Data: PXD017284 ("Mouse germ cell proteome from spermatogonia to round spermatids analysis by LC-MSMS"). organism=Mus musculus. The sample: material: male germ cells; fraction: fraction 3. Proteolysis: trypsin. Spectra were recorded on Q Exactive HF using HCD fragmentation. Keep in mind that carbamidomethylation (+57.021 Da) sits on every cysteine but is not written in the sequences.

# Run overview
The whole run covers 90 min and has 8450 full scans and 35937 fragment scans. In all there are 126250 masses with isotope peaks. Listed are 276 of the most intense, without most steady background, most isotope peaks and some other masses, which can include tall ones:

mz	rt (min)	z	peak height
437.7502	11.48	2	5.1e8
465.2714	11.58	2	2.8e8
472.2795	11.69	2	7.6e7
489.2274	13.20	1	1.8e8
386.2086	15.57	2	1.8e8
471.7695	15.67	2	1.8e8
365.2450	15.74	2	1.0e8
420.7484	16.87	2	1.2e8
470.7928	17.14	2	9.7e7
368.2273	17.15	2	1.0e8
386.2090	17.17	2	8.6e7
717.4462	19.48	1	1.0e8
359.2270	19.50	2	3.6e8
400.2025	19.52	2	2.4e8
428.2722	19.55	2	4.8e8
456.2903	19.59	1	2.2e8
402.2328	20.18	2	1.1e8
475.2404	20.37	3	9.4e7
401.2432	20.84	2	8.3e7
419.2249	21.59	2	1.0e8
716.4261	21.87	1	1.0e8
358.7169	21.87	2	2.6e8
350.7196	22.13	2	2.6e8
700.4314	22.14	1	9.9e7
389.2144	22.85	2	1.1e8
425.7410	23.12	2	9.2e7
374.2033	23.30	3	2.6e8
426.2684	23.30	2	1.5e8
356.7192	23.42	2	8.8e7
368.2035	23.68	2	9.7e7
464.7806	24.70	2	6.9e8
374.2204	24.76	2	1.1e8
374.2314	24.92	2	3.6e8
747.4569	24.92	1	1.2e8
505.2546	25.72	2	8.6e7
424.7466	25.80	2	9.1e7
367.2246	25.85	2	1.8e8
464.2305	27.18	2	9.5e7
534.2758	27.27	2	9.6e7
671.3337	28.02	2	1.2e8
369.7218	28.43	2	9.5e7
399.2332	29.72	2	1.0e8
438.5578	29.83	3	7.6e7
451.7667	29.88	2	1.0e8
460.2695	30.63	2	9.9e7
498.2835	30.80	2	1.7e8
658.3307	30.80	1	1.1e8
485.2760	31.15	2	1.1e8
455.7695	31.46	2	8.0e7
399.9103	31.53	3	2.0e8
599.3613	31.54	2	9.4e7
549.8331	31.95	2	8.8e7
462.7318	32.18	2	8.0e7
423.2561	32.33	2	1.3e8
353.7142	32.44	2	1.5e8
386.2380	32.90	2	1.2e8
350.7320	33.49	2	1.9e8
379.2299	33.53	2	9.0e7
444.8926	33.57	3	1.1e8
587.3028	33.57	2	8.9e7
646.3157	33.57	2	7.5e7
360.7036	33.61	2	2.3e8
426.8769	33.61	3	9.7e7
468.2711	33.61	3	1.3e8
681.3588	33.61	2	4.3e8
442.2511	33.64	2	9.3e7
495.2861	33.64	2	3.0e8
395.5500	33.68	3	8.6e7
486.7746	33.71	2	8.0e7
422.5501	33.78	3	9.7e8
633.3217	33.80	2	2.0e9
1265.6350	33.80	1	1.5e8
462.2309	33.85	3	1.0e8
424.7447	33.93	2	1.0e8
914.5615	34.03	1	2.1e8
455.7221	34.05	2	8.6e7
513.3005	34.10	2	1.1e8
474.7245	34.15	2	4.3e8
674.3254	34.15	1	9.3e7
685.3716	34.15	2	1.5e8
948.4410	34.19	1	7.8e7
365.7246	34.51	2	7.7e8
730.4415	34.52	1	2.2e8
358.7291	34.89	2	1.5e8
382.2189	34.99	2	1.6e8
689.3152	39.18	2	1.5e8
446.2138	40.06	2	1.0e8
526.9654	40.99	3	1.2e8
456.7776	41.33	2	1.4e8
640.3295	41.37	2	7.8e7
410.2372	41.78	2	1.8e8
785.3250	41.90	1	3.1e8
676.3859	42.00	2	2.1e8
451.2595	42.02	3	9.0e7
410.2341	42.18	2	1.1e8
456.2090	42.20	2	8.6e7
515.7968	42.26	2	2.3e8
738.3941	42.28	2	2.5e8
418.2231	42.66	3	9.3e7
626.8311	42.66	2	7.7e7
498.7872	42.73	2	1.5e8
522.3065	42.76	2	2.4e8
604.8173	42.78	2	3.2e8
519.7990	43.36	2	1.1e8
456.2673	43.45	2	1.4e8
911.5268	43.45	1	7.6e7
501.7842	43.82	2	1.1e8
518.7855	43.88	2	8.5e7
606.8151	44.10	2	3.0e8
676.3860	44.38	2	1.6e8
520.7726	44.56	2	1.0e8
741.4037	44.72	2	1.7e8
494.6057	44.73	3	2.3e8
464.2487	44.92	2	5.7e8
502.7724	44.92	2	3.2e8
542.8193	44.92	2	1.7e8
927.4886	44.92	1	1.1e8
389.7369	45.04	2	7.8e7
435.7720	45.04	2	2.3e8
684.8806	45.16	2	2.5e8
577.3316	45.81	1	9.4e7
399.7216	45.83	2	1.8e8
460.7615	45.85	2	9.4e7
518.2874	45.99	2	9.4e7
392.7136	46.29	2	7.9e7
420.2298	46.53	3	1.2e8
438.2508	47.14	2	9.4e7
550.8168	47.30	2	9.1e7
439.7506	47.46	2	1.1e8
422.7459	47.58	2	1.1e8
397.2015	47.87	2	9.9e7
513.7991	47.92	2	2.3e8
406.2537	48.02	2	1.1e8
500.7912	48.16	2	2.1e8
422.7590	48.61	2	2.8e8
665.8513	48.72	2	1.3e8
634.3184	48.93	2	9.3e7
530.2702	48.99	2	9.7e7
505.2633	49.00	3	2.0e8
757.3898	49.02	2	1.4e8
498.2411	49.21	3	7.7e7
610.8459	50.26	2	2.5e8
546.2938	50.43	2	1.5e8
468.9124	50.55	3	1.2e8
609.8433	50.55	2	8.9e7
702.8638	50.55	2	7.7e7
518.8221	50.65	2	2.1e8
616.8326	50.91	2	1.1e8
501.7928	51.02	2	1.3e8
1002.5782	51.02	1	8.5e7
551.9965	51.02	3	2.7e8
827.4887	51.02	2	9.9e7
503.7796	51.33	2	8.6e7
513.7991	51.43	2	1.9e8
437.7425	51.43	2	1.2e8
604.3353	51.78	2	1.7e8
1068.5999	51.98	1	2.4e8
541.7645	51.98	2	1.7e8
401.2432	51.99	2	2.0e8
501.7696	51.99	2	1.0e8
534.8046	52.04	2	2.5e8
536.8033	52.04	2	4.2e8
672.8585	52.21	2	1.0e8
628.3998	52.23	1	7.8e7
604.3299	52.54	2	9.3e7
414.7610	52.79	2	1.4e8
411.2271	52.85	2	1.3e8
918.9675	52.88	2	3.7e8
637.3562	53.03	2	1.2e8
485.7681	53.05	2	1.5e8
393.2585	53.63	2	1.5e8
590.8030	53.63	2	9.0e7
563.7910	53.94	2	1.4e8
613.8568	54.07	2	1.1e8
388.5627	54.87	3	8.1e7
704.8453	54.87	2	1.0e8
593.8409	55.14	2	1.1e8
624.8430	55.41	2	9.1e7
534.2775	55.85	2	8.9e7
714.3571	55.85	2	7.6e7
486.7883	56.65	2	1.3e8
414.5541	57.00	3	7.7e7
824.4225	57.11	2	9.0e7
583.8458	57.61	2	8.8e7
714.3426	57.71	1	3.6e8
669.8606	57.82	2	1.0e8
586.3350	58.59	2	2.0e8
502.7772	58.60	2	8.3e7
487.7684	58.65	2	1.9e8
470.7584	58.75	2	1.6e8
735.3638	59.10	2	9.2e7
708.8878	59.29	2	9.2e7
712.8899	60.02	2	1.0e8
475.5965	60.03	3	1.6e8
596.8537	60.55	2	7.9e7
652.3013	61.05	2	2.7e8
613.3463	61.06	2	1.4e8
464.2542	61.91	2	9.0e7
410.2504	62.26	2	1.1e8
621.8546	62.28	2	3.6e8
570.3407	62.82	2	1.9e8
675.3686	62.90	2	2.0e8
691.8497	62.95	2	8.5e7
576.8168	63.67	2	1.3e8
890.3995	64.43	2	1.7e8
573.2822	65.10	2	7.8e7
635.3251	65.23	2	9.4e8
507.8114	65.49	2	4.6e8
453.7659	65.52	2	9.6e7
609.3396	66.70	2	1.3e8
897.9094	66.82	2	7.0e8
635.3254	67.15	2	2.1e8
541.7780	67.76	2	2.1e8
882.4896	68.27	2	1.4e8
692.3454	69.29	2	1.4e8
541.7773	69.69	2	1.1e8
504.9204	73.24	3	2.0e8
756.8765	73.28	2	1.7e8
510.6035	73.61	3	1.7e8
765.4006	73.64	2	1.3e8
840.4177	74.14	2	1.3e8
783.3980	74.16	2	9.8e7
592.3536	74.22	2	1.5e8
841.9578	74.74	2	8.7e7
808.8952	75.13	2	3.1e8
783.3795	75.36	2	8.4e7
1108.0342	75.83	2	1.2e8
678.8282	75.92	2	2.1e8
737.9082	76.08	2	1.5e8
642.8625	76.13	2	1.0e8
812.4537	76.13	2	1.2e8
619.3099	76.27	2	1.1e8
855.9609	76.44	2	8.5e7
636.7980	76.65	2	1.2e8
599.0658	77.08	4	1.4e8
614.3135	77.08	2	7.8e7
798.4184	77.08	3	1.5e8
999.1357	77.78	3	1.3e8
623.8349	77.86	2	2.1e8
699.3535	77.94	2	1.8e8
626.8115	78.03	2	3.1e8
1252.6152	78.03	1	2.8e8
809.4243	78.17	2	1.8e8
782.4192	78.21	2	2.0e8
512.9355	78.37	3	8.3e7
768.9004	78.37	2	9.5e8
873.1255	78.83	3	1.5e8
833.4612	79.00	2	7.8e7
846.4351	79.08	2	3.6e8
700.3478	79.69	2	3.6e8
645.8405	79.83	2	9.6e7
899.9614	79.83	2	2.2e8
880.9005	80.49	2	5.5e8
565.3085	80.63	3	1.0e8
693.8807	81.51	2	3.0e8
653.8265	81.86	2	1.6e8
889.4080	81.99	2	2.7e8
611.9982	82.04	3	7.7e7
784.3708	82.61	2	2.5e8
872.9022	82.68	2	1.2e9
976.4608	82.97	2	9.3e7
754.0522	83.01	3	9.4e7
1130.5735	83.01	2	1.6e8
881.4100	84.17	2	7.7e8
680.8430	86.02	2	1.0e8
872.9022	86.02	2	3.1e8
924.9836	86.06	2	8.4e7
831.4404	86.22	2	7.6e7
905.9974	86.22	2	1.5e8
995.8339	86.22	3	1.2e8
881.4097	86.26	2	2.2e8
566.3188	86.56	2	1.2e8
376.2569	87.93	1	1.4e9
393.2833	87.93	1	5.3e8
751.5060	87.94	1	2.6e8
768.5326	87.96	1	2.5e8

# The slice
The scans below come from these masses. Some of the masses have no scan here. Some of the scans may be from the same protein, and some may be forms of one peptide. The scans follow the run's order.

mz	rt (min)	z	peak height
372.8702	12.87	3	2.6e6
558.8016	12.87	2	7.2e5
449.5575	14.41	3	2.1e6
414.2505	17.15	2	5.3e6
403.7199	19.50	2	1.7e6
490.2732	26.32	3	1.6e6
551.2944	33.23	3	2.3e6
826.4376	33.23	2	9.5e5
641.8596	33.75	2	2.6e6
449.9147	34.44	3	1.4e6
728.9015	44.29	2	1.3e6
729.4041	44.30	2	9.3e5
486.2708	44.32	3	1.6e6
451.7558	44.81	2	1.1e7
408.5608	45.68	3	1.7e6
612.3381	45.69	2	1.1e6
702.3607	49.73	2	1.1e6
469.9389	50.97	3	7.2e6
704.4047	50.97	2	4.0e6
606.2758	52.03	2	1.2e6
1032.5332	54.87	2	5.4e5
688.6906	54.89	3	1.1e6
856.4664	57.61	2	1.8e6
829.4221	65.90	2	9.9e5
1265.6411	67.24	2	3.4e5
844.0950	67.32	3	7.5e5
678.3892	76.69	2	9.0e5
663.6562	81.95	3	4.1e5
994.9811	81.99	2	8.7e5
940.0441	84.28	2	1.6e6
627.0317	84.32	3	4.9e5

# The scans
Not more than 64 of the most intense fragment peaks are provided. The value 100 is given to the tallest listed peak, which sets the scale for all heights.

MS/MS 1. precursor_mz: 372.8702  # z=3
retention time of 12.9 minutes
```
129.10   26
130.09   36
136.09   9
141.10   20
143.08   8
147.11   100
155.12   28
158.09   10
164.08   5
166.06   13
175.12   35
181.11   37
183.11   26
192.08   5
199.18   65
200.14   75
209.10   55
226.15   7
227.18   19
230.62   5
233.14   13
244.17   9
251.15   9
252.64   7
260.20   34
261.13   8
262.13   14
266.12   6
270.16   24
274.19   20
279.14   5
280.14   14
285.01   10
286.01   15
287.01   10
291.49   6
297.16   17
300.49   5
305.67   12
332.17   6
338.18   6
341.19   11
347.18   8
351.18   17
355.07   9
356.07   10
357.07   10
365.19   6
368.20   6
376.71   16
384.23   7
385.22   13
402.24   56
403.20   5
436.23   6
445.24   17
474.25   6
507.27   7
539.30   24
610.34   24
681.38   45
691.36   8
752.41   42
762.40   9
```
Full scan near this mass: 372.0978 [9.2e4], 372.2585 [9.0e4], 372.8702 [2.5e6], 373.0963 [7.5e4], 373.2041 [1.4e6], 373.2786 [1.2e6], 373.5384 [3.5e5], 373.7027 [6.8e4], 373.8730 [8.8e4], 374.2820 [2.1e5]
Peak labels: {"175.12": "y_1", "274.19": "y_2", "402.24": "y_3", "539.30": "y_4", "270.16": "y_4 2+", "610.34": "y_5", "305.67": "y_5 2+", "681.38": "y_6", "341.19": "y_6 2+", "752.41": "y_7", "376.71": "y_7 2+", "445.24": "y_8 2+", "365.19": "b_3", "436.23": "b_4", "507.27": "b_5", "158.09": "y_1-NH3", "384.23": "y_3-H2O", "385.22": "y_3-NH3", "297.16": "y_5-NH3 2+", "368.20": "y_7-NH3 2+", "347.18": "b_3-H2O", "200.14": "a_2", "280.14": "HAA internal", "351.18": "HAAA internal"}
Peptide: NIHAAAHQVR (high, 99%)

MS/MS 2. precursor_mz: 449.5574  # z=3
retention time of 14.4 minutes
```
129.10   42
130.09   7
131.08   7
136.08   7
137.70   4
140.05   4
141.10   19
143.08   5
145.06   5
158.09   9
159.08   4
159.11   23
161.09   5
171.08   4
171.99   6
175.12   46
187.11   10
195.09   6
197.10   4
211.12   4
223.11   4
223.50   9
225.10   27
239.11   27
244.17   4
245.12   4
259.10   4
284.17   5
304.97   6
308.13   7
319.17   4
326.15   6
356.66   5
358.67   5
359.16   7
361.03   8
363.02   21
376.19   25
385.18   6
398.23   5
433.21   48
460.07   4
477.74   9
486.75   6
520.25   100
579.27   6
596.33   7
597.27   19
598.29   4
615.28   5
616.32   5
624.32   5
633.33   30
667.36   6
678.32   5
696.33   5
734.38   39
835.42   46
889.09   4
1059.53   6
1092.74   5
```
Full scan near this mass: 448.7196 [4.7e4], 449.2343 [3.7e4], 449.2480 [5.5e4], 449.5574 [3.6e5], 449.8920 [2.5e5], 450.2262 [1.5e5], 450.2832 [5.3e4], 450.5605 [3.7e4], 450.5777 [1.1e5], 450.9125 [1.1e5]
Peak labels: none
Peptide: unidentified

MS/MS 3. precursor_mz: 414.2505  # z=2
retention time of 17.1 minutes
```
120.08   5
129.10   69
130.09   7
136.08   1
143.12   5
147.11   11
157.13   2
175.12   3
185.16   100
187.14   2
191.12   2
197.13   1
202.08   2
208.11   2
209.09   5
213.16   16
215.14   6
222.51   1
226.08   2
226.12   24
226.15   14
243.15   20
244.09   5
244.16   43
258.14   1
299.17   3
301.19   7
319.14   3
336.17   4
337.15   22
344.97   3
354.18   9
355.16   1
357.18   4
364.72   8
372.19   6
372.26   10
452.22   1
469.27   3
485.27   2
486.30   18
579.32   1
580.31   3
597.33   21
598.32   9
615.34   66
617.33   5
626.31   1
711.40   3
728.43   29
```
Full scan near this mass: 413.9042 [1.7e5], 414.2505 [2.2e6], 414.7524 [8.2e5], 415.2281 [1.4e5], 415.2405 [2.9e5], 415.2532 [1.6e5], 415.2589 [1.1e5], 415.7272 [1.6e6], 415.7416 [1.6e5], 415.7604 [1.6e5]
Peak labels: none
Peptide: not identified

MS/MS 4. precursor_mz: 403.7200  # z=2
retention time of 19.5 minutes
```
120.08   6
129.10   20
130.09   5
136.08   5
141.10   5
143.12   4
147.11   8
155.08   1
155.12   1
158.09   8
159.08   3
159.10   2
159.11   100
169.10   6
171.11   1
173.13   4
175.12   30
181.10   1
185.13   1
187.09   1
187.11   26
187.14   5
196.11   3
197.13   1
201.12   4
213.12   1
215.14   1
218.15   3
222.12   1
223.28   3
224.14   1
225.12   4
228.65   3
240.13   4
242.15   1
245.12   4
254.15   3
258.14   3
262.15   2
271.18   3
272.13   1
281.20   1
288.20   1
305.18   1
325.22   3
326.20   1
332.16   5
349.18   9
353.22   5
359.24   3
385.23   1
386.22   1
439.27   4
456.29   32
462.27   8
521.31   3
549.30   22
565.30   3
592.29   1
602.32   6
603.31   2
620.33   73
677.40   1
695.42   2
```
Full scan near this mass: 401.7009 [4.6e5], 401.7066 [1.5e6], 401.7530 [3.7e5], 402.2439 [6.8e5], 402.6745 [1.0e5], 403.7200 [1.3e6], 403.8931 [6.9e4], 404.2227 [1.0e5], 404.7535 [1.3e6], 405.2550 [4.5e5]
Peak labels: {"175.12": "y_1", "262.15": "y_2", "349.18": "y_3", "462.27": "y_4", "549.30": "y_5", "620.33": "y_6", "187.11": "b_2", "258.14": "b_3", "158.09": "y_1-NH3", "245.12": "y_2-NH3", "332.16": "y_3-NH3", "602.32": "y_6-H2O", "603.31": "y_6-NH3", "169.10": "b_2-H2O", "240.13": "b_3-H2O", "159.11": "a_2", "143.12": "VA-CO internal", "159.08": "AS internal", "171.11": "VA internal", "173.13": "SL-CO internal", "201.12": "SL internal"}
Peptide: SVASLSSR (high, 99%)

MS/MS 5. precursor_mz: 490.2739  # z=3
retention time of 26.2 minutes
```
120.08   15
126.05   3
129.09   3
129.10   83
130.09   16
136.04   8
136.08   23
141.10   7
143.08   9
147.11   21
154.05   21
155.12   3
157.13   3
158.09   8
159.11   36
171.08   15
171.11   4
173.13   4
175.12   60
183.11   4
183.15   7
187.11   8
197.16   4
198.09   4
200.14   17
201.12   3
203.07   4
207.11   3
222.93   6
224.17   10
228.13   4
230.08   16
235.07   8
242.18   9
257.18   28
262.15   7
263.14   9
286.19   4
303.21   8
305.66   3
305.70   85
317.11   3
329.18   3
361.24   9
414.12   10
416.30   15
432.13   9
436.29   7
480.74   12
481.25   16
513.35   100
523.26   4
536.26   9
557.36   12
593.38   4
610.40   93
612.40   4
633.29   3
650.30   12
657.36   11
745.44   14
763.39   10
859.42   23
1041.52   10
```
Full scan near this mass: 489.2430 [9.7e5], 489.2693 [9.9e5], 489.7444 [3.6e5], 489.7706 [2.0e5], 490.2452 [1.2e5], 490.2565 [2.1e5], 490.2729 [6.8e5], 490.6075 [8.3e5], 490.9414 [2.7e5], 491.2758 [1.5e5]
Peak labels: {"175.12": "y_1", "303.21": "y_2", "416.30": "y_3", "513.35": "y_4", "257.18": "y_4 2+", "610.40": "y_5", "305.70": "y_5 2+", "1041.52": "y_10", "242.18": "b_2", "657.36": "b_7", "329.18": "b_7 2+", "859.42": "b_9", "158.09": "y_1-NH3", "286.19": "y_2-NH3", "200.14": "y_3-NH3 2+", "593.38": "y_5-NH3", "224.17": "b_2-H2O", "159.11": "SV-CO internal", "173.13": "LS-CO internal", "183.11": "LS-H2O internal", "187.11": "SV internal", "201.12": "LS internal", "203.07": "DS internal", "230.08": "GGD internal", "317.11": "GGDS internal", "436.29": "PPLK internal"}
Peptide: KLSVGGDSDPPLKR (high, 99%)

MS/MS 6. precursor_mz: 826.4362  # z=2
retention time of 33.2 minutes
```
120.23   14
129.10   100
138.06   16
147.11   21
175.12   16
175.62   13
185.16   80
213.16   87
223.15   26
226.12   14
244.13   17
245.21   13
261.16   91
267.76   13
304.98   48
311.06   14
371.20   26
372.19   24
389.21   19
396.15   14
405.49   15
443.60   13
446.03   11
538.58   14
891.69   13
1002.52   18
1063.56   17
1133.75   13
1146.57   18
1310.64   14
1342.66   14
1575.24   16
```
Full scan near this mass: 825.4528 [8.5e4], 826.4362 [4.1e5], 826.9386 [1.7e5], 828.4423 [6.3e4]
Peak labels: {"147.11": "y_1", "261.16": "y_2", "389.21": "y_3", "1002.52": "y_9", "213.16": "b_2", "1063.56": "b_10", "129.10": "y_1-H2O", "244.13": "y_2-NH3", "371.20": "y_3-H2O", "372.19": "y_3-NH3", "185.16": "a_2"}
Peptide: VIVSNHNLADTVQNK (fairly high, 90%)

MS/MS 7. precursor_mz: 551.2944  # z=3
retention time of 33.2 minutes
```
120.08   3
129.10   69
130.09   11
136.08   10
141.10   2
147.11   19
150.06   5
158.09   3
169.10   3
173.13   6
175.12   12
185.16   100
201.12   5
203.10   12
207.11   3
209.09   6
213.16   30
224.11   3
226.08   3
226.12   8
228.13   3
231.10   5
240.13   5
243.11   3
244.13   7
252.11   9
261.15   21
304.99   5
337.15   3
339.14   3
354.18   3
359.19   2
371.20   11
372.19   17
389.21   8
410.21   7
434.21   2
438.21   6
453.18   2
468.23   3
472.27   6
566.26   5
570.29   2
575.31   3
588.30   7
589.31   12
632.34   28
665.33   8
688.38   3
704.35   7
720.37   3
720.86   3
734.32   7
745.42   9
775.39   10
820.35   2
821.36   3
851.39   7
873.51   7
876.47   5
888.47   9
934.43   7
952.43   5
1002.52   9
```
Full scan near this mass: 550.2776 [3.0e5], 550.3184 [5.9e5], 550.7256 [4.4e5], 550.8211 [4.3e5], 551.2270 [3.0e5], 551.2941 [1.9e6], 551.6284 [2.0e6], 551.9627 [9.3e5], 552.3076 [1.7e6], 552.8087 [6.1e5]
Same neutral mass as scan 6, at another charge and at about the same time. Shared peaks include scan 6's b_2, y_1, y_2, y_3 and y_9.
Peak labels: {"147.11": "y_1", "261.15": "y_2", "389.21": "y_3", "704.35": "y_6", "775.39": "y_7", "888.47": "y_8", "1002.52": "y_9", "570.29": "y_10 2+", "720.37": "y_13 2+", "213.16": "b_2", "632.34": "b_12 2+", "129.10": "y_1-H2O", "130.09": "y_1-NH3", "244.13": "y_2-NH3", "371.20": "y_3-H2O", "372.19": "y_3-NH3", "185.16": "a_2", "173.13": "TV-CO internal", "201.12": "TV internal", "224.11": "NH-CO internal", "228.13": "NL internal", "243.11": "QN internal", "252.11": "NH internal", "339.14": "SNH internal", "438.21": "VSNH internal", "453.18": "SNHN internal"}
Peptide: VIVSNHNLADTVQNK (high, 99%)

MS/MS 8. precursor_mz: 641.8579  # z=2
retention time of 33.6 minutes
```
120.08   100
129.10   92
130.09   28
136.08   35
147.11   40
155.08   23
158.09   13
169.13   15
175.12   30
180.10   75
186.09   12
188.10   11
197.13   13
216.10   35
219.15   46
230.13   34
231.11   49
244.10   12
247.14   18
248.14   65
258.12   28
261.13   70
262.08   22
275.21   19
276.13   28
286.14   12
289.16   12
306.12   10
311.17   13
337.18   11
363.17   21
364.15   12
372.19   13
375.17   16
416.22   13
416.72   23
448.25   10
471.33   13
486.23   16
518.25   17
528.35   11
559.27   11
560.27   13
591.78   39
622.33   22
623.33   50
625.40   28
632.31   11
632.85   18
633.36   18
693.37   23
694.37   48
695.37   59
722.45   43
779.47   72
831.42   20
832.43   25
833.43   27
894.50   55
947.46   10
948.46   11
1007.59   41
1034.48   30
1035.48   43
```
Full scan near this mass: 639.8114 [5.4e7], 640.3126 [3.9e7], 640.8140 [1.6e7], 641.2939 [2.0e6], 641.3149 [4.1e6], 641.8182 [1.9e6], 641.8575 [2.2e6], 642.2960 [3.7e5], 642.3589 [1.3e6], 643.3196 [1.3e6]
Peak labels: {"147.11": "y_1", "275.21": "y_2", "471.33": "y_4", "528.35": "y_5", "625.40": "y_6", "722.45": "y_7", "779.47": "y_8", "894.50": "y_9", "1007.59": "y_10", "276.13": "b_2", "129.10": "y_1-H2O", "130.09": "y_1-NH3", "258.12": "b_2-H2O", "372.19": "b_3-NH3", "486.23": "b_4-H2O", "248.14": "a_2", "632.85": "p-H2O 2+", "286.14": "IDG internal", "448.25": "PPGPV internal", "120.08": "imm(F)"}
Peptide: QFIDGPPGPVKK (high, 99%)

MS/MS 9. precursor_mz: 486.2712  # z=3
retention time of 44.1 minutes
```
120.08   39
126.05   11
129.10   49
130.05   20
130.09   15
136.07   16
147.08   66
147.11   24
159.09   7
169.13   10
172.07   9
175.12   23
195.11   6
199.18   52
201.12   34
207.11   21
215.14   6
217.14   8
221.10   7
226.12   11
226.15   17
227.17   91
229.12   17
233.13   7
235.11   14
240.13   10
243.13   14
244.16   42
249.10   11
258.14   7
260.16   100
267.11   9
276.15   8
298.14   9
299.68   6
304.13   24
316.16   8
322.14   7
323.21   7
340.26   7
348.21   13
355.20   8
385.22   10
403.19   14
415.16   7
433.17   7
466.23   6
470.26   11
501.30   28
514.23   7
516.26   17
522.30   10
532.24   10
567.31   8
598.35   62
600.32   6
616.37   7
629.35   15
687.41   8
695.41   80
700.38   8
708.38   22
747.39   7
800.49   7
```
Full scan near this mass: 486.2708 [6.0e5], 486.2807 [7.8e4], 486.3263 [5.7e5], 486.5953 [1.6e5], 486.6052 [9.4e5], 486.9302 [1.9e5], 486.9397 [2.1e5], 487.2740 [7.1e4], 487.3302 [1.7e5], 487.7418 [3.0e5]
Peak labels: {"147.11": "y_1", "276.15": "y_2", "501.30": "y_4", "598.35": "y_5", "299.68": "y_5 2+", "695.41": "y_6", "348.21": "y_6 2+", "229.12": "b_2", "129.10": "y_1-H2O", "130.09": "y_1-NH3", "258.14": "y_2-H2O", "298.14": "b_3-H2O", "532.24": "b_5-H2O", "201.12": "a_2", "304.13": "SFS-H2O internal", "322.14": "SFS internal", "323.21": "PPK internal", "355.20": "PKE internal", "120.08": "imm(F)"}
Peptide: VESFSVIPPPKEK (high, 99%)

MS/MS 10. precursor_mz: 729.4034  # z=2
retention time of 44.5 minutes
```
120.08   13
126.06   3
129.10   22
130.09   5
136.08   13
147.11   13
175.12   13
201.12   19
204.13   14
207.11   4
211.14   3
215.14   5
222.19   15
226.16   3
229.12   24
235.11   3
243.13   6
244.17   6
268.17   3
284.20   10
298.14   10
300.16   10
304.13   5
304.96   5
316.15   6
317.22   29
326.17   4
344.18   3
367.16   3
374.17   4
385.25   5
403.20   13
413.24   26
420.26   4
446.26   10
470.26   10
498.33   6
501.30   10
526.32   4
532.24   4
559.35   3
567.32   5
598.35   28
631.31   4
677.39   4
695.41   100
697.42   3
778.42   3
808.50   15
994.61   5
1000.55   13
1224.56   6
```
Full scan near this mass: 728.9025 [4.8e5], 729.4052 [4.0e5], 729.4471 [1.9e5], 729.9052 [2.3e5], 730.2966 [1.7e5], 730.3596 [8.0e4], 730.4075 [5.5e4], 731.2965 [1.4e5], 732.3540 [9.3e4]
Peak labels: {"147.11": "y_1", "501.30": "y_4", "598.35": "y_5", "695.41": "y_6", "808.50": "y_7", "994.61": "y_9", "229.12": "b_2", "316.15": "b_3", "129.10": "y_1-H2O", "130.09": "y_1-NH3", "677.39": "y_6-H2O", "298.14": "b_3-H2O", "532.24": "b_5-H2O", "631.31": "b_6-H2O", "201.12": "a_2", "207.11": "SF-CO internal", "211.14": "IP internal", "226.16": "PK internal", "235.11": "SF internal", "420.26": "PPPK internal", "120.08": "imm(F)"}
Peptide: VESFSVIPPPKEK isolated at M+1 (high, 99%)

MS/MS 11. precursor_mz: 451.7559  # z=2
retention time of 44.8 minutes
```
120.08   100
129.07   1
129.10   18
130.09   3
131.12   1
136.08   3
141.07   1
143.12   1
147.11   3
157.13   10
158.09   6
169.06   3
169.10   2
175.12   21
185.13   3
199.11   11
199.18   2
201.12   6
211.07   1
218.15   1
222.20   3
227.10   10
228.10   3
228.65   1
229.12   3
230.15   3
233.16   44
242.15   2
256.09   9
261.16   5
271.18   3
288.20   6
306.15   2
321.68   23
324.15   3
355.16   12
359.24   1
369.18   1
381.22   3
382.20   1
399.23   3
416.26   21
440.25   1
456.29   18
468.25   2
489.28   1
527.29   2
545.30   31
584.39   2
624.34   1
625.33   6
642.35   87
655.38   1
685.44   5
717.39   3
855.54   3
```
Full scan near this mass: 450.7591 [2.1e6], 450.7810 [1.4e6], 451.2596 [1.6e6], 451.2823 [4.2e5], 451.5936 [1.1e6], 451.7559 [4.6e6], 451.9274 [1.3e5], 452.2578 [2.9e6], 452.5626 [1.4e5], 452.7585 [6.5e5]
Peak labels: {"175.12": "y_1", "288.20": "y_2", "416.26": "y_3", "545.30": "y_4", "642.35": "y_5", "321.68": "y_5 2+", "261.16": "b_2", "158.09": "y_1-NH3", "271.18": "y_2-NH3", "399.23": "y_3-NH3", "527.29": "y_4-H2O", "624.34": "y_5-H2O", "625.33": "y_5-NH3", "233.16": "a_2", "199.11": "PE-CO internal", "227.10": "PE internal", "242.15": "QL internal", "355.16": "PEQ internal", "468.25": "LPEQ internal", "120.08": "imm(F)"}
Peptide: FLPEQLR (high, 99%)

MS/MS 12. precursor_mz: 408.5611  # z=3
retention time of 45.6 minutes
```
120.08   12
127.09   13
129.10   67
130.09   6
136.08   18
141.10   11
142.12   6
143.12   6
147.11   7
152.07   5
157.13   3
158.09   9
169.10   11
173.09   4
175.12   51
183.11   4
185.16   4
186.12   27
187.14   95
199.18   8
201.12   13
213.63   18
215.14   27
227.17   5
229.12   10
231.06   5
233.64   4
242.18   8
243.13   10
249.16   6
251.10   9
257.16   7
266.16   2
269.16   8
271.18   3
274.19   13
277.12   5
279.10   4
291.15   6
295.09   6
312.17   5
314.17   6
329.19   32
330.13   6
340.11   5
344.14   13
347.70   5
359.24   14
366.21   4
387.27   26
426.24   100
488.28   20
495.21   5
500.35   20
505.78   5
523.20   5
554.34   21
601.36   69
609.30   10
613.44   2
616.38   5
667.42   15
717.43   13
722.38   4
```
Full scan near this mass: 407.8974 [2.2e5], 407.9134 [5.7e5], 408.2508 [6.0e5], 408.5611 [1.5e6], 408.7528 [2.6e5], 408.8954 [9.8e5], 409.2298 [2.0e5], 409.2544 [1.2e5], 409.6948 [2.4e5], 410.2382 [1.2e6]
Peak labels: {"175.12": "y_1", "329.19": "y_3", "426.24": "y_4", "213.63": "y_4 2+", "554.34": "y_5", "667.42": "y_6", "505.78": "y_9 2+", "158.09": "y_1-NH3", "312.17": "y_3-NH3", "269.16": "y_5-NH3 2+", "186.12": "a_2", "330.13": "VDD internal", "344.14": "DDI internal"}
Peptide: NVDDILKPPGR (high, 99%)
Likely also present: HKDIDILIVR/3 at m/z 407.91, with b_2 266.16, y_2 274.19, y_3 387.27, y_4 500.35, b_5 609.30, y_5 613.44, b_6 722.38

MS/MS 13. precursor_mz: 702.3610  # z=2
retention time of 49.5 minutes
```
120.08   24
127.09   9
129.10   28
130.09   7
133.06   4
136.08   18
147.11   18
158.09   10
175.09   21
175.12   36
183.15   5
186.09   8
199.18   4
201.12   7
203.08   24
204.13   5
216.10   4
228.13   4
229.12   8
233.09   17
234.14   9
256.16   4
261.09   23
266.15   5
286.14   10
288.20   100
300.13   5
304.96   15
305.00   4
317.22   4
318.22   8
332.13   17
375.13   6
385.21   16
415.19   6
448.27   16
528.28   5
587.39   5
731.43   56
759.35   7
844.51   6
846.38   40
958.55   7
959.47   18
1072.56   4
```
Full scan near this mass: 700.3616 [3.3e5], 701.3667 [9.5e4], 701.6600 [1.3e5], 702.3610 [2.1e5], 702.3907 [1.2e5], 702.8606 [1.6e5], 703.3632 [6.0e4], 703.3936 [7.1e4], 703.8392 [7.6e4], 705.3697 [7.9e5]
Peak labels: {"147.11": "y_1", "234.14": "y_2", "448.27": "y_4", "731.43": "y_7", "844.51": "y_8", "958.55": "y_9", "261.09": "b_2", "375.13": "b_3", "129.10": "y_1-H2O", "130.09": "y_1-NH3", "233.09": "a_2", "300.13": "NAN internal", "385.21": "PSVT internal"}
Peptide: MENANIPSVTLSK (high, 99%)
Likely also present: AMELLSACQGPAR/2 at m/z 702.34, with y_1 175.12, b_2 203.08, b_3 332.13, y_7 759.35, y_8 846.38, y_9 959.47

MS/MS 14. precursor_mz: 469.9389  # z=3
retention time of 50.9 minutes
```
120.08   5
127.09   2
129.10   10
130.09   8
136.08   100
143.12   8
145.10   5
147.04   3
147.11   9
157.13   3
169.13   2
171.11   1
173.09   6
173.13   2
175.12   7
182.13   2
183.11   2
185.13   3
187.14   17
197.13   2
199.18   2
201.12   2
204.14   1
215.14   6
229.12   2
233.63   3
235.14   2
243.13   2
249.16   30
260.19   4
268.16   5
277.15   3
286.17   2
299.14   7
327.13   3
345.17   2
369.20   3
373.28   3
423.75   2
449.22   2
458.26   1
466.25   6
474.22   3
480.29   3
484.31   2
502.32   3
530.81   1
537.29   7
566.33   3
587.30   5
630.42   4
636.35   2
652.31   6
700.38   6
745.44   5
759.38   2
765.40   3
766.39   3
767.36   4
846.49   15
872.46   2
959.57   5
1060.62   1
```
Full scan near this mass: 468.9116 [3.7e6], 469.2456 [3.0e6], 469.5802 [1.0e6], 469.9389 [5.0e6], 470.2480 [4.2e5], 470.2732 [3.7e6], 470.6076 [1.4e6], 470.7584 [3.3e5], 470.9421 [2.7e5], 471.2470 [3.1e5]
Peak labels: {"147.11": "y_1", "260.19": "y_2", "373.28": "y_3", "187.14": "y_3 2+", "502.32": "y_4", "630.42": "y_5", "745.44": "y_6", "846.49": "y_7", "423.75": "y_7 2+", "959.57": "y_8", "480.29": "y_8 2+", "1060.62": "y_9", "530.81": "y_9 2+", "566.33": "y_10 2+", "277.15": "b_2", "129.10": "y_1-H2O", "130.09": "y_1-NH3", "484.31": "y_4-H2O", "249.16": "a_2", "145.10": "AT-CO internal", "157.13": "IA-CO internal", "173.09": "AT internal", "185.13": "IA internal", "197.13": "TI-H2O internal", "215.14": "TI internal", "243.13": "EL internal", "268.16": "IAT-H2O internal", "286.17": "IAT internal", "345.17": "TDK internal", "458.26": "ITDK internal", "474.22": "TDKE internal", "136.08": "imm(Y)"}
Peptide: YIATITDKELLK (high, 99%)

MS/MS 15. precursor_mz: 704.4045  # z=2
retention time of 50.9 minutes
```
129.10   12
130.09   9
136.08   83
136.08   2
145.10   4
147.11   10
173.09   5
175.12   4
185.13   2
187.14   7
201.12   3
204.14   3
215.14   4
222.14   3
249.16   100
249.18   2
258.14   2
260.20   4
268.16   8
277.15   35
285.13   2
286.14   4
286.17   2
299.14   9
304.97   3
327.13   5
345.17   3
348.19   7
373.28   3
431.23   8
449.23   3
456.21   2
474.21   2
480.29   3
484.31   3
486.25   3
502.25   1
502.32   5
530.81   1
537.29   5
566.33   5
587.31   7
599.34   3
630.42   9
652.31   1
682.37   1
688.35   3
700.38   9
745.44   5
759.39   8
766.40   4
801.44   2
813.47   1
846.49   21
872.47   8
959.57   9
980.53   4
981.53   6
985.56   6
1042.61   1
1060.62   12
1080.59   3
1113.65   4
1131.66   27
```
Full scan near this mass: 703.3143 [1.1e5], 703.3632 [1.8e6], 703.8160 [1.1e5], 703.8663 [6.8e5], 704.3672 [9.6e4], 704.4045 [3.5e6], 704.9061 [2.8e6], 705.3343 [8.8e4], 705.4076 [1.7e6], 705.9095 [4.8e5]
The same neutral mass as scan 14, in a different charge state and at about the same time. The peaks in common include that scan's y_5, y_6, y_7, y_8, y_8 2+, y_9, y_9 2+ and y_10 2+.
Peak labels: {"147.11": "y_1", "260.20": "y_2", "373.28": "y_3", "502.32": "y_4", "630.42": "y_5", "745.44": "y_6", "846.49": "y_7", "959.57": "y_8", "480.29": "y_8 2+", "1060.62": "y_9", "530.81": "y_9 2+", "1131.66": "y_10", "566.33": "y_10 2+", "277.15": "b_2", "348.19": "b_3", "449.23": "b_4", "129.10": "y_1-H2O", "130.09": "y_1-NH3", "484.31": "y_4-H2O", "1042.61": "y_9-H2O", "1113.65": "y_10-H2O", "431.23": "b_4-H2O", "249.16": "a_2", "145.10": "AT-CO internal", "173.09": "AT internal", "185.13": "IA internal", "187.14": "TI-CO internal", "215.14": "TI internal", "258.14": "KE internal", "268.16": "IAT-H2O internal", "286.17": "IAT internal", "345.17": "TDK internal", "474.21": "TDKE internal", "486.25": "DKEL internal", "136.08": "imm(Y)"}
Peptide: YIATITDKELLK (high, 99%)

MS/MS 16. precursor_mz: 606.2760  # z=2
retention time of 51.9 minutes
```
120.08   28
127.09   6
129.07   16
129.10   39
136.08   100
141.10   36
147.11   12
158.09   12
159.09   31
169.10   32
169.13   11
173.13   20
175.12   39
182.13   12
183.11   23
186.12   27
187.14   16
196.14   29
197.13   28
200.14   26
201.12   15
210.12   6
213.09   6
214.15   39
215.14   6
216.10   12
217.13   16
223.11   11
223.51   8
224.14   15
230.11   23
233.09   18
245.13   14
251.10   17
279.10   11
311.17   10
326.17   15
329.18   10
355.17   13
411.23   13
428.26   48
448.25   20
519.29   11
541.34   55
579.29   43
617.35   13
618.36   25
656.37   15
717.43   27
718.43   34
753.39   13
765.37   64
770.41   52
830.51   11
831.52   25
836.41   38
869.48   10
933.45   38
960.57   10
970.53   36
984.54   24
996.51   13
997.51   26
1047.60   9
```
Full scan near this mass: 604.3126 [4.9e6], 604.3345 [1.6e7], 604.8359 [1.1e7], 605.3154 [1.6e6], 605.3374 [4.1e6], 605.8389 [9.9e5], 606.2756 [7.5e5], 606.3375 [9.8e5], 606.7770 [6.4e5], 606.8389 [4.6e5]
Peak labels: {"175.12": "y_1", "448.25": "y_4", "579.29": "y_5", "765.37": "y_6", "836.41": "y_7", "933.45": "y_8", "279.10": "b_2", "158.09": "y_1-NH3", "251.10": "a_2", "355.17": "PAW internal", "136.08": "imm(Y)", "159.09": "imm(W)"}
Peptide: YDPAWMTATR (high, 99%)

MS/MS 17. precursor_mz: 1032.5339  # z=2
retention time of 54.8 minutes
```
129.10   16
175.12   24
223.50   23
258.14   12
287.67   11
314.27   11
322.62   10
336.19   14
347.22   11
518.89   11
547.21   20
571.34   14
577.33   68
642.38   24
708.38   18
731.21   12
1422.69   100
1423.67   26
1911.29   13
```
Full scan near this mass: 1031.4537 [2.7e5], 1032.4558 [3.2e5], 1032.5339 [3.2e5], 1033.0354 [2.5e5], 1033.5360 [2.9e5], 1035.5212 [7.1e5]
Peak labels: {"577.33": "y_5", "708.38": "y_6", "1422.69": "y_14", "258.14": "b_2", "571.34": "b_5", "642.38": "b_6", "129.10": "y_1-H2O"}
Peptide: KEVTLAPGASDSVTMPVAYK (fairly high, 90%)

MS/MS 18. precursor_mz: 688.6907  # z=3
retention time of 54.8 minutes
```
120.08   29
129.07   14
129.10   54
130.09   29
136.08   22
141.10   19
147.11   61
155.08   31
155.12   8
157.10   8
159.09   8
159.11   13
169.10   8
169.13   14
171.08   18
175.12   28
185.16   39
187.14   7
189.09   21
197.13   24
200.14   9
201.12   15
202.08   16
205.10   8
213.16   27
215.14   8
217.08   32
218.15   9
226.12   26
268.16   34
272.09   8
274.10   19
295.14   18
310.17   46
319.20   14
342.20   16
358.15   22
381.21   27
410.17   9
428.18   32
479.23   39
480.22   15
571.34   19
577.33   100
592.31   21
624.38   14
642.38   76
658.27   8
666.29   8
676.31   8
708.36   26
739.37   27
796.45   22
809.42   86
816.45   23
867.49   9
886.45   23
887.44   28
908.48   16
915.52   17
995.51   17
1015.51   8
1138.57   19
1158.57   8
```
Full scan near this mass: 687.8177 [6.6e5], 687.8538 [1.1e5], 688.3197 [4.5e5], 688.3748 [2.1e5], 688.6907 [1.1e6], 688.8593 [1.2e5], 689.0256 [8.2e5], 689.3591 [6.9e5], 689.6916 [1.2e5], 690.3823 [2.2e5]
The same neutral mass as scan 17, at another charge and at about the same time. The peaks in common include scan 17's b_5, b_6 and y_5.
Peak labels: {"147.11": "y_1", "310.17": "y_2", "381.21": "y_3", "577.33": "y_5", "809.42": "y_7", "908.48": "y_8", "995.51": "y_9", "571.34": "b_5", "642.38": "b_6", "796.45": "b_8", "867.49": "b_9", "129.10": "y_1-H2O", "130.09": "y_1-NH3", "1138.57": "b_12-H2O", "226.12": "APG internal", "268.16": "PVA internal", "274.10": "ASD internal", "428.18": "PGASD internal", "136.08": "imm(Y)"}
Peptide: KEVTLAPGASDSVTMPVAYK (high, 99%)

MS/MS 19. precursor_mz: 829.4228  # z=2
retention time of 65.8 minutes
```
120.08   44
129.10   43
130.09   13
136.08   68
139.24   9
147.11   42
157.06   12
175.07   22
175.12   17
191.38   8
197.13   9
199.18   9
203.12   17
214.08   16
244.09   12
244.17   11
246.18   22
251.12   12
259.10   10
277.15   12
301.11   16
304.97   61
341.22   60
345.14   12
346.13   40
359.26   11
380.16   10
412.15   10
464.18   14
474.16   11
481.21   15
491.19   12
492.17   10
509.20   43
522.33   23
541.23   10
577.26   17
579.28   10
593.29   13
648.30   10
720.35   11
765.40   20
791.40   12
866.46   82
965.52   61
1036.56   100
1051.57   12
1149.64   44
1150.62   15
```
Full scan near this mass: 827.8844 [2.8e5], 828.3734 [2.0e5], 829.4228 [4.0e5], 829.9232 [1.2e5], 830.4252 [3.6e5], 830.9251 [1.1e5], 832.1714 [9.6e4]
Peak labels: {"147.11": "y_1", "246.18": "y_2", "359.26": "y_3", "522.33": "y_4", "765.40": "y_7", "866.46": "y_8", "965.52": "y_9", "1036.56": "y_10", "1149.64": "y_11", "175.07": "b_2", "346.13": "b_4", "509.20": "b_5", "129.10": "y_1-H2O", "130.09": "y_1-NH3", "157.06": "b_2-H2O", "214.08": "b_3-H2O", "491.19": "b_5-H2O", "492.17": "b_5-NH3", "244.09": "GAD internal", "259.10": "SGN internal", "277.15": "YL internal", "345.14": "TGAD internal", "136.08": "imm(Y)"}
Peptide: SSGNYLAVTGADYIVK (high, 99%)

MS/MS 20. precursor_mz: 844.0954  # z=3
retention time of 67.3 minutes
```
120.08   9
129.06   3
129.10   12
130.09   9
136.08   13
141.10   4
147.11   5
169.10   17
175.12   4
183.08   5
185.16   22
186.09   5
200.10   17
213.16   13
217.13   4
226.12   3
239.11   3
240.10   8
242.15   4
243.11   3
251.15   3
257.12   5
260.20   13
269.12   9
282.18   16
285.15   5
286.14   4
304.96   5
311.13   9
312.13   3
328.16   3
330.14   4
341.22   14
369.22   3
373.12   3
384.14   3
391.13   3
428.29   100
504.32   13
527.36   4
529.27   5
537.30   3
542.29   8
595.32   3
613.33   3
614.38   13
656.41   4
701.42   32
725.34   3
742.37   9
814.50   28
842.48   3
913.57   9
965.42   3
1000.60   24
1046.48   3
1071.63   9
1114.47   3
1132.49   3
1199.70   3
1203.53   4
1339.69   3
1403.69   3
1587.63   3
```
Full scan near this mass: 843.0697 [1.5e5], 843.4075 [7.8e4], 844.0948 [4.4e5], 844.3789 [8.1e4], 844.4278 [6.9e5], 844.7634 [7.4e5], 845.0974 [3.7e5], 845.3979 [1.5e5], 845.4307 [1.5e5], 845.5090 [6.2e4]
Peak labels: {"147.11": "y_1", "260.20": "y_2", "428.29": "y_4", "527.36": "y_5", "614.38": "y_6", "701.42": "y_7", "814.50": "y_8", "913.57": "y_9", "1000.60": "y_10", "1071.63": "y_11", "1199.70": "y_12", "213.16": "b_2", "341.22": "b_3", "542.29": "b_5", "613.33": "b_6", "742.37": "b_7", "1132.49": "b_10", "1203.53": "b_11", "129.10": "y_1-H2O", "130.09": "y_1-NH3", "595.32": "b_6-H2O", "725.34": "b_7-NH3", "185.16": "a_2", "141.10": "PA-CO internal", "169.10": "PA internal", "200.10": "AQ internal", "242.15": "IQ internal", "243.11": "QN internal", "257.12": "QQ internal", "282.18": "PAL internal", "312.13": "QNS-H2O internal", "328.16": "AQQ internal", "330.14": "QNS internal", "373.12": "ECT-H2O internal", "391.13": "ECT internal"}
Peptide: VIQNSAECTEAQQASVLSSVPALK (high, 99%)

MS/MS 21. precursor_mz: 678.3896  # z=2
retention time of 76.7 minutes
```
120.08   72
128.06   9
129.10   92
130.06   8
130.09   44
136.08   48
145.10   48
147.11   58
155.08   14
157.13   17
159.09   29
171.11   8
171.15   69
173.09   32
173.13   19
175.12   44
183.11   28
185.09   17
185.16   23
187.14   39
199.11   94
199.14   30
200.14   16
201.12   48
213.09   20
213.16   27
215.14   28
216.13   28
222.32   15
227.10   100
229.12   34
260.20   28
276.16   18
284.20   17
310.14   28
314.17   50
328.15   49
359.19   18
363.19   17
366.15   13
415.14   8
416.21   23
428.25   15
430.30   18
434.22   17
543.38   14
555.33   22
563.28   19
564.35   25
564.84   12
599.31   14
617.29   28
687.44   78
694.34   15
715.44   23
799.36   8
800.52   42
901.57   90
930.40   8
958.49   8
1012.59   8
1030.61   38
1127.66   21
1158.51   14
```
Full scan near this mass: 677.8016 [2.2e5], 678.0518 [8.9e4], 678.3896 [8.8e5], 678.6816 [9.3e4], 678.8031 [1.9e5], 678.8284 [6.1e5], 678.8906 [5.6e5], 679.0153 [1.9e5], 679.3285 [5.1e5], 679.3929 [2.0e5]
Peak labels: {"147.11": "y_1", "260.20": "y_2", "430.30": "y_4", "543.38": "y_5", "687.44": "y_7", "800.52": "y_8", "901.57": "y_9", "1030.61": "y_10", "1127.66": "y_11", "229.12": "b_2", "129.10": "y_1-H2O", "130.09": "y_1-NH3", "1012.59": "y_10-H2O", "555.33": "y_11-H2O 2+", "201.12": "a_2", "284.20": "LGL internal", "310.14": "PET-H2O internal", "328.15": "PET internal", "359.19": "TLGS internal"}
Peptide: LDPETLGSLGLIK (high, 99%)
Likely also present: VVDLMAYMASKE/2 at m/z 678.83, with b_2 199.14, y_2 276.16, b_3 314.17, y_3 363.19, y_4 434.22, y_7 799.36, y_8 930.40, y_10 1158.51

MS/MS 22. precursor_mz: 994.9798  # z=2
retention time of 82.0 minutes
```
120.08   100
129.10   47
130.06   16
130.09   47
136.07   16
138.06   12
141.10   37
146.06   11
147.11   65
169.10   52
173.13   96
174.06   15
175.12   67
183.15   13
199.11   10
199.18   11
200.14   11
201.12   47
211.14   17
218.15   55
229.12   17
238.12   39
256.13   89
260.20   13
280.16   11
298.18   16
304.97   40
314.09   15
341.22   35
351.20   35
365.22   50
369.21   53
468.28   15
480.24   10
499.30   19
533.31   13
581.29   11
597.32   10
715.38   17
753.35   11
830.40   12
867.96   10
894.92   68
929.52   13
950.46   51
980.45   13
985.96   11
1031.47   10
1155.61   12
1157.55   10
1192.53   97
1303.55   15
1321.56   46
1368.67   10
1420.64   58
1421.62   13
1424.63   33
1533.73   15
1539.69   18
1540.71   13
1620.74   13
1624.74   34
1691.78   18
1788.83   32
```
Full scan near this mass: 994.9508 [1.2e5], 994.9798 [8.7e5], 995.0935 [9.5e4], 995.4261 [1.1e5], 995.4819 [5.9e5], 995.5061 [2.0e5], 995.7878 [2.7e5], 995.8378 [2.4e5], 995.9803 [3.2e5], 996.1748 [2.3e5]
Peak labels: {"147.11": "y_1", "218.15": "y_2", "365.22": "y_3", "480.24": "y_4", "581.29": "y_5", "1192.53": "y_10", "1321.56": "y_11", "1420.64": "y_12", "1533.73": "y_13", "1620.74": "y_14", "1691.78": "y_15", "1788.83": "y_16", "894.92": "y_16 2+", "201.12": "b_2", "298.18": "b_3", "369.21": "b_4", "1624.74": "b_15", "129.10": "y_1-H2O", "130.09": "y_1-NH3", "200.14": "y_2-H2O", "1303.55": "y_11-H2O", "280.16": "b_3-H2O", "351.20": "b_4-H2O", "173.13": "a_2", "341.22": "a_4", "985.96": "p-H2O 2+", "141.10": "PA-CO internal", "169.10": "PA internal", "183.15": "LP-CO internal", "211.14": "LP internal", "229.12": "VE internal", "238.12": "PAS-H2O internal", "256.13": "PAS internal", "468.28": "PASLV internal", "597.32": "PASLVE internal", "120.08": "imm(F)"}
Peptide: SLPASLVEPDFVMTDFAK, carrying a sodium ion in place of a proton (+21.982 Da) at an undetermined site (fairly high, 90%)

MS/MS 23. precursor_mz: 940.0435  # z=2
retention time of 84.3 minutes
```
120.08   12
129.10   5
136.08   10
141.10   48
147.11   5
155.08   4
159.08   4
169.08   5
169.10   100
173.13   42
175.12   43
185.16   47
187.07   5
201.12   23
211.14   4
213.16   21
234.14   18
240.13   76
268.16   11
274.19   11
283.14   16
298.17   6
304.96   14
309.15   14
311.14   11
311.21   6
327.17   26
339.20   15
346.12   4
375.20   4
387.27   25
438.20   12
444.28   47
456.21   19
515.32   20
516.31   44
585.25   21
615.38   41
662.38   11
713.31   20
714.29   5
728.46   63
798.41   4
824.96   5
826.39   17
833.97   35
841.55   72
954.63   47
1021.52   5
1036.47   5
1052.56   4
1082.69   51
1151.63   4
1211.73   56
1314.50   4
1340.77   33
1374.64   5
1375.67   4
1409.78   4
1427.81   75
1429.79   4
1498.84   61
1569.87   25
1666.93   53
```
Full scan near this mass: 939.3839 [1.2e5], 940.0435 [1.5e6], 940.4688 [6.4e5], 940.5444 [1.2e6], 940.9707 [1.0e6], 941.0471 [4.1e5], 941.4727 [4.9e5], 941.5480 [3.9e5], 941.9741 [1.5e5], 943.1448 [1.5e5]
Peak labels: {"175.12": "y_1", "274.19": "y_2", "387.27": "y_3", "516.31": "y_4", "615.38": "y_5", "728.46": "y_6", "841.55": "y_7", "954.63": "y_8", "1082.69": "y_9", "1211.73": "y_10", "1340.77": "y_11", "1427.81": "y_12", "1498.84": "y_13", "1569.87": "y_14", "1666.93": "y_15", "833.97": "y_15 2+", "213.16": "b_2", "1151.63": "b_11", "662.38": "y_11-NH3 2+", "1409.78": "y_12-H2O", "824.96": "y_15-H2O 2+", "1021.52": "b_10-NH3", "185.16": "a_2", "141.10": "PA-CO internal", "159.08": "AS internal", "169.10": "PA internal", "211.14": "IP internal", "240.13": "PAA internal", "327.17": "PAAS internal", "346.12": "SEE internal", "456.21": "PAASE internal", "585.25": "PAASEE internal"}
Peptide: VIPAASEEQLLLVELVR (high, 99%)

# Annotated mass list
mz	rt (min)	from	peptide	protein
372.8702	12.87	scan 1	NIHAAAHQVR	Utp14b (or a close relative)
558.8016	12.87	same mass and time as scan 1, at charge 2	NIHAAAHQVR	Utp14b (or a close relative)
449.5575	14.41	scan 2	unlabelled	-
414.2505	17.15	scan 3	unlabelled	-
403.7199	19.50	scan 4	SVASLSSR	Wwc2
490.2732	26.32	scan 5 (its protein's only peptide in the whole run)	KLSVGGDSDPPLKR	Zc3h11a (rests on one peptide)
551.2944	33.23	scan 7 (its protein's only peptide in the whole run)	VIVSNHNLADTVQNK	Akap3 (rests on one peptide)
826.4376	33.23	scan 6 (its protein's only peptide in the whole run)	VIVSNHNLADTVQNK	Akap3 (rests on one peptide)
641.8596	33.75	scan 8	QFIDGPPGPVKK	Racgap1
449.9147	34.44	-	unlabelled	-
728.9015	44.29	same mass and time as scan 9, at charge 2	VESFSVIPPPKEK	Ankhd1
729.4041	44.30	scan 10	VESFSVIPPPKEK isolated at M+1	Ankhd1
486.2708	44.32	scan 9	VESFSVIPPPKEK	Ankhd1
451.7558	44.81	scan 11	FLPEQLR	Mrpl37
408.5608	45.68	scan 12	NVDDILKPPGR	Ylpm1
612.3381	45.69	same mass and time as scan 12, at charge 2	NVDDILKPPGR	Ylpm1
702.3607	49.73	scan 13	MENANIPSVTLSK	Inpp5b
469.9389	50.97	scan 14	YIATITDKELLK	Ankhd1
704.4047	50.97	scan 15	YIATITDKELLK	Ankhd1
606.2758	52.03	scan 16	YDPAWMTATR	Xpc
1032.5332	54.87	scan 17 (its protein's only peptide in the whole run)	KEVTLAPGASDSVTMPVAYK	Tgm1 (rests on one peptide)
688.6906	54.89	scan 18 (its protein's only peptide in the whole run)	KEVTLAPGASDSVTMPVAYK	Tgm1 (rests on one peptide)
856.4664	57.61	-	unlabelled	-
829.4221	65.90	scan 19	SSGNYLAVTGADYIVK	Wdr19
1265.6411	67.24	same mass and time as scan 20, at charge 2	VIQNSAECTEAQQASVLSSVPALK	a variant or close relative of Ankhd1
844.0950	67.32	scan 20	VIQNSAECTEAQQASVLSSVPALK	a variant or close relative of Ankhd1
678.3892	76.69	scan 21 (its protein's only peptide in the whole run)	LDPETLGSLGLIK	Thoc2l (rests on one peptide)
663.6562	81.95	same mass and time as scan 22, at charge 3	SLPASLVEPDFVMTDFAK + a sodium ion in place of a proton (+21.982 Da) (site open)	Uba1
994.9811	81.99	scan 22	SLPASLVEPDFVMTDFAK + a sodium ion in place of a proton (+21.982 Da) (site open)	Uba1
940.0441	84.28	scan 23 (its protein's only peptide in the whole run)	VIPAASEEQLLLVELVR	Dop1a (rests on one peptide)
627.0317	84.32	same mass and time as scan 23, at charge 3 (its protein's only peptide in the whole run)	VIPAASEEQLLLVELVR	Dop1a (rests on one peptide)

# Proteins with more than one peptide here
- Scans 9, 10, 14, 15 and 20: 3 peptides of Ankyrin repeat and KH domain containing 1 (Ankhd1, E9PUR0) or of its close relatives.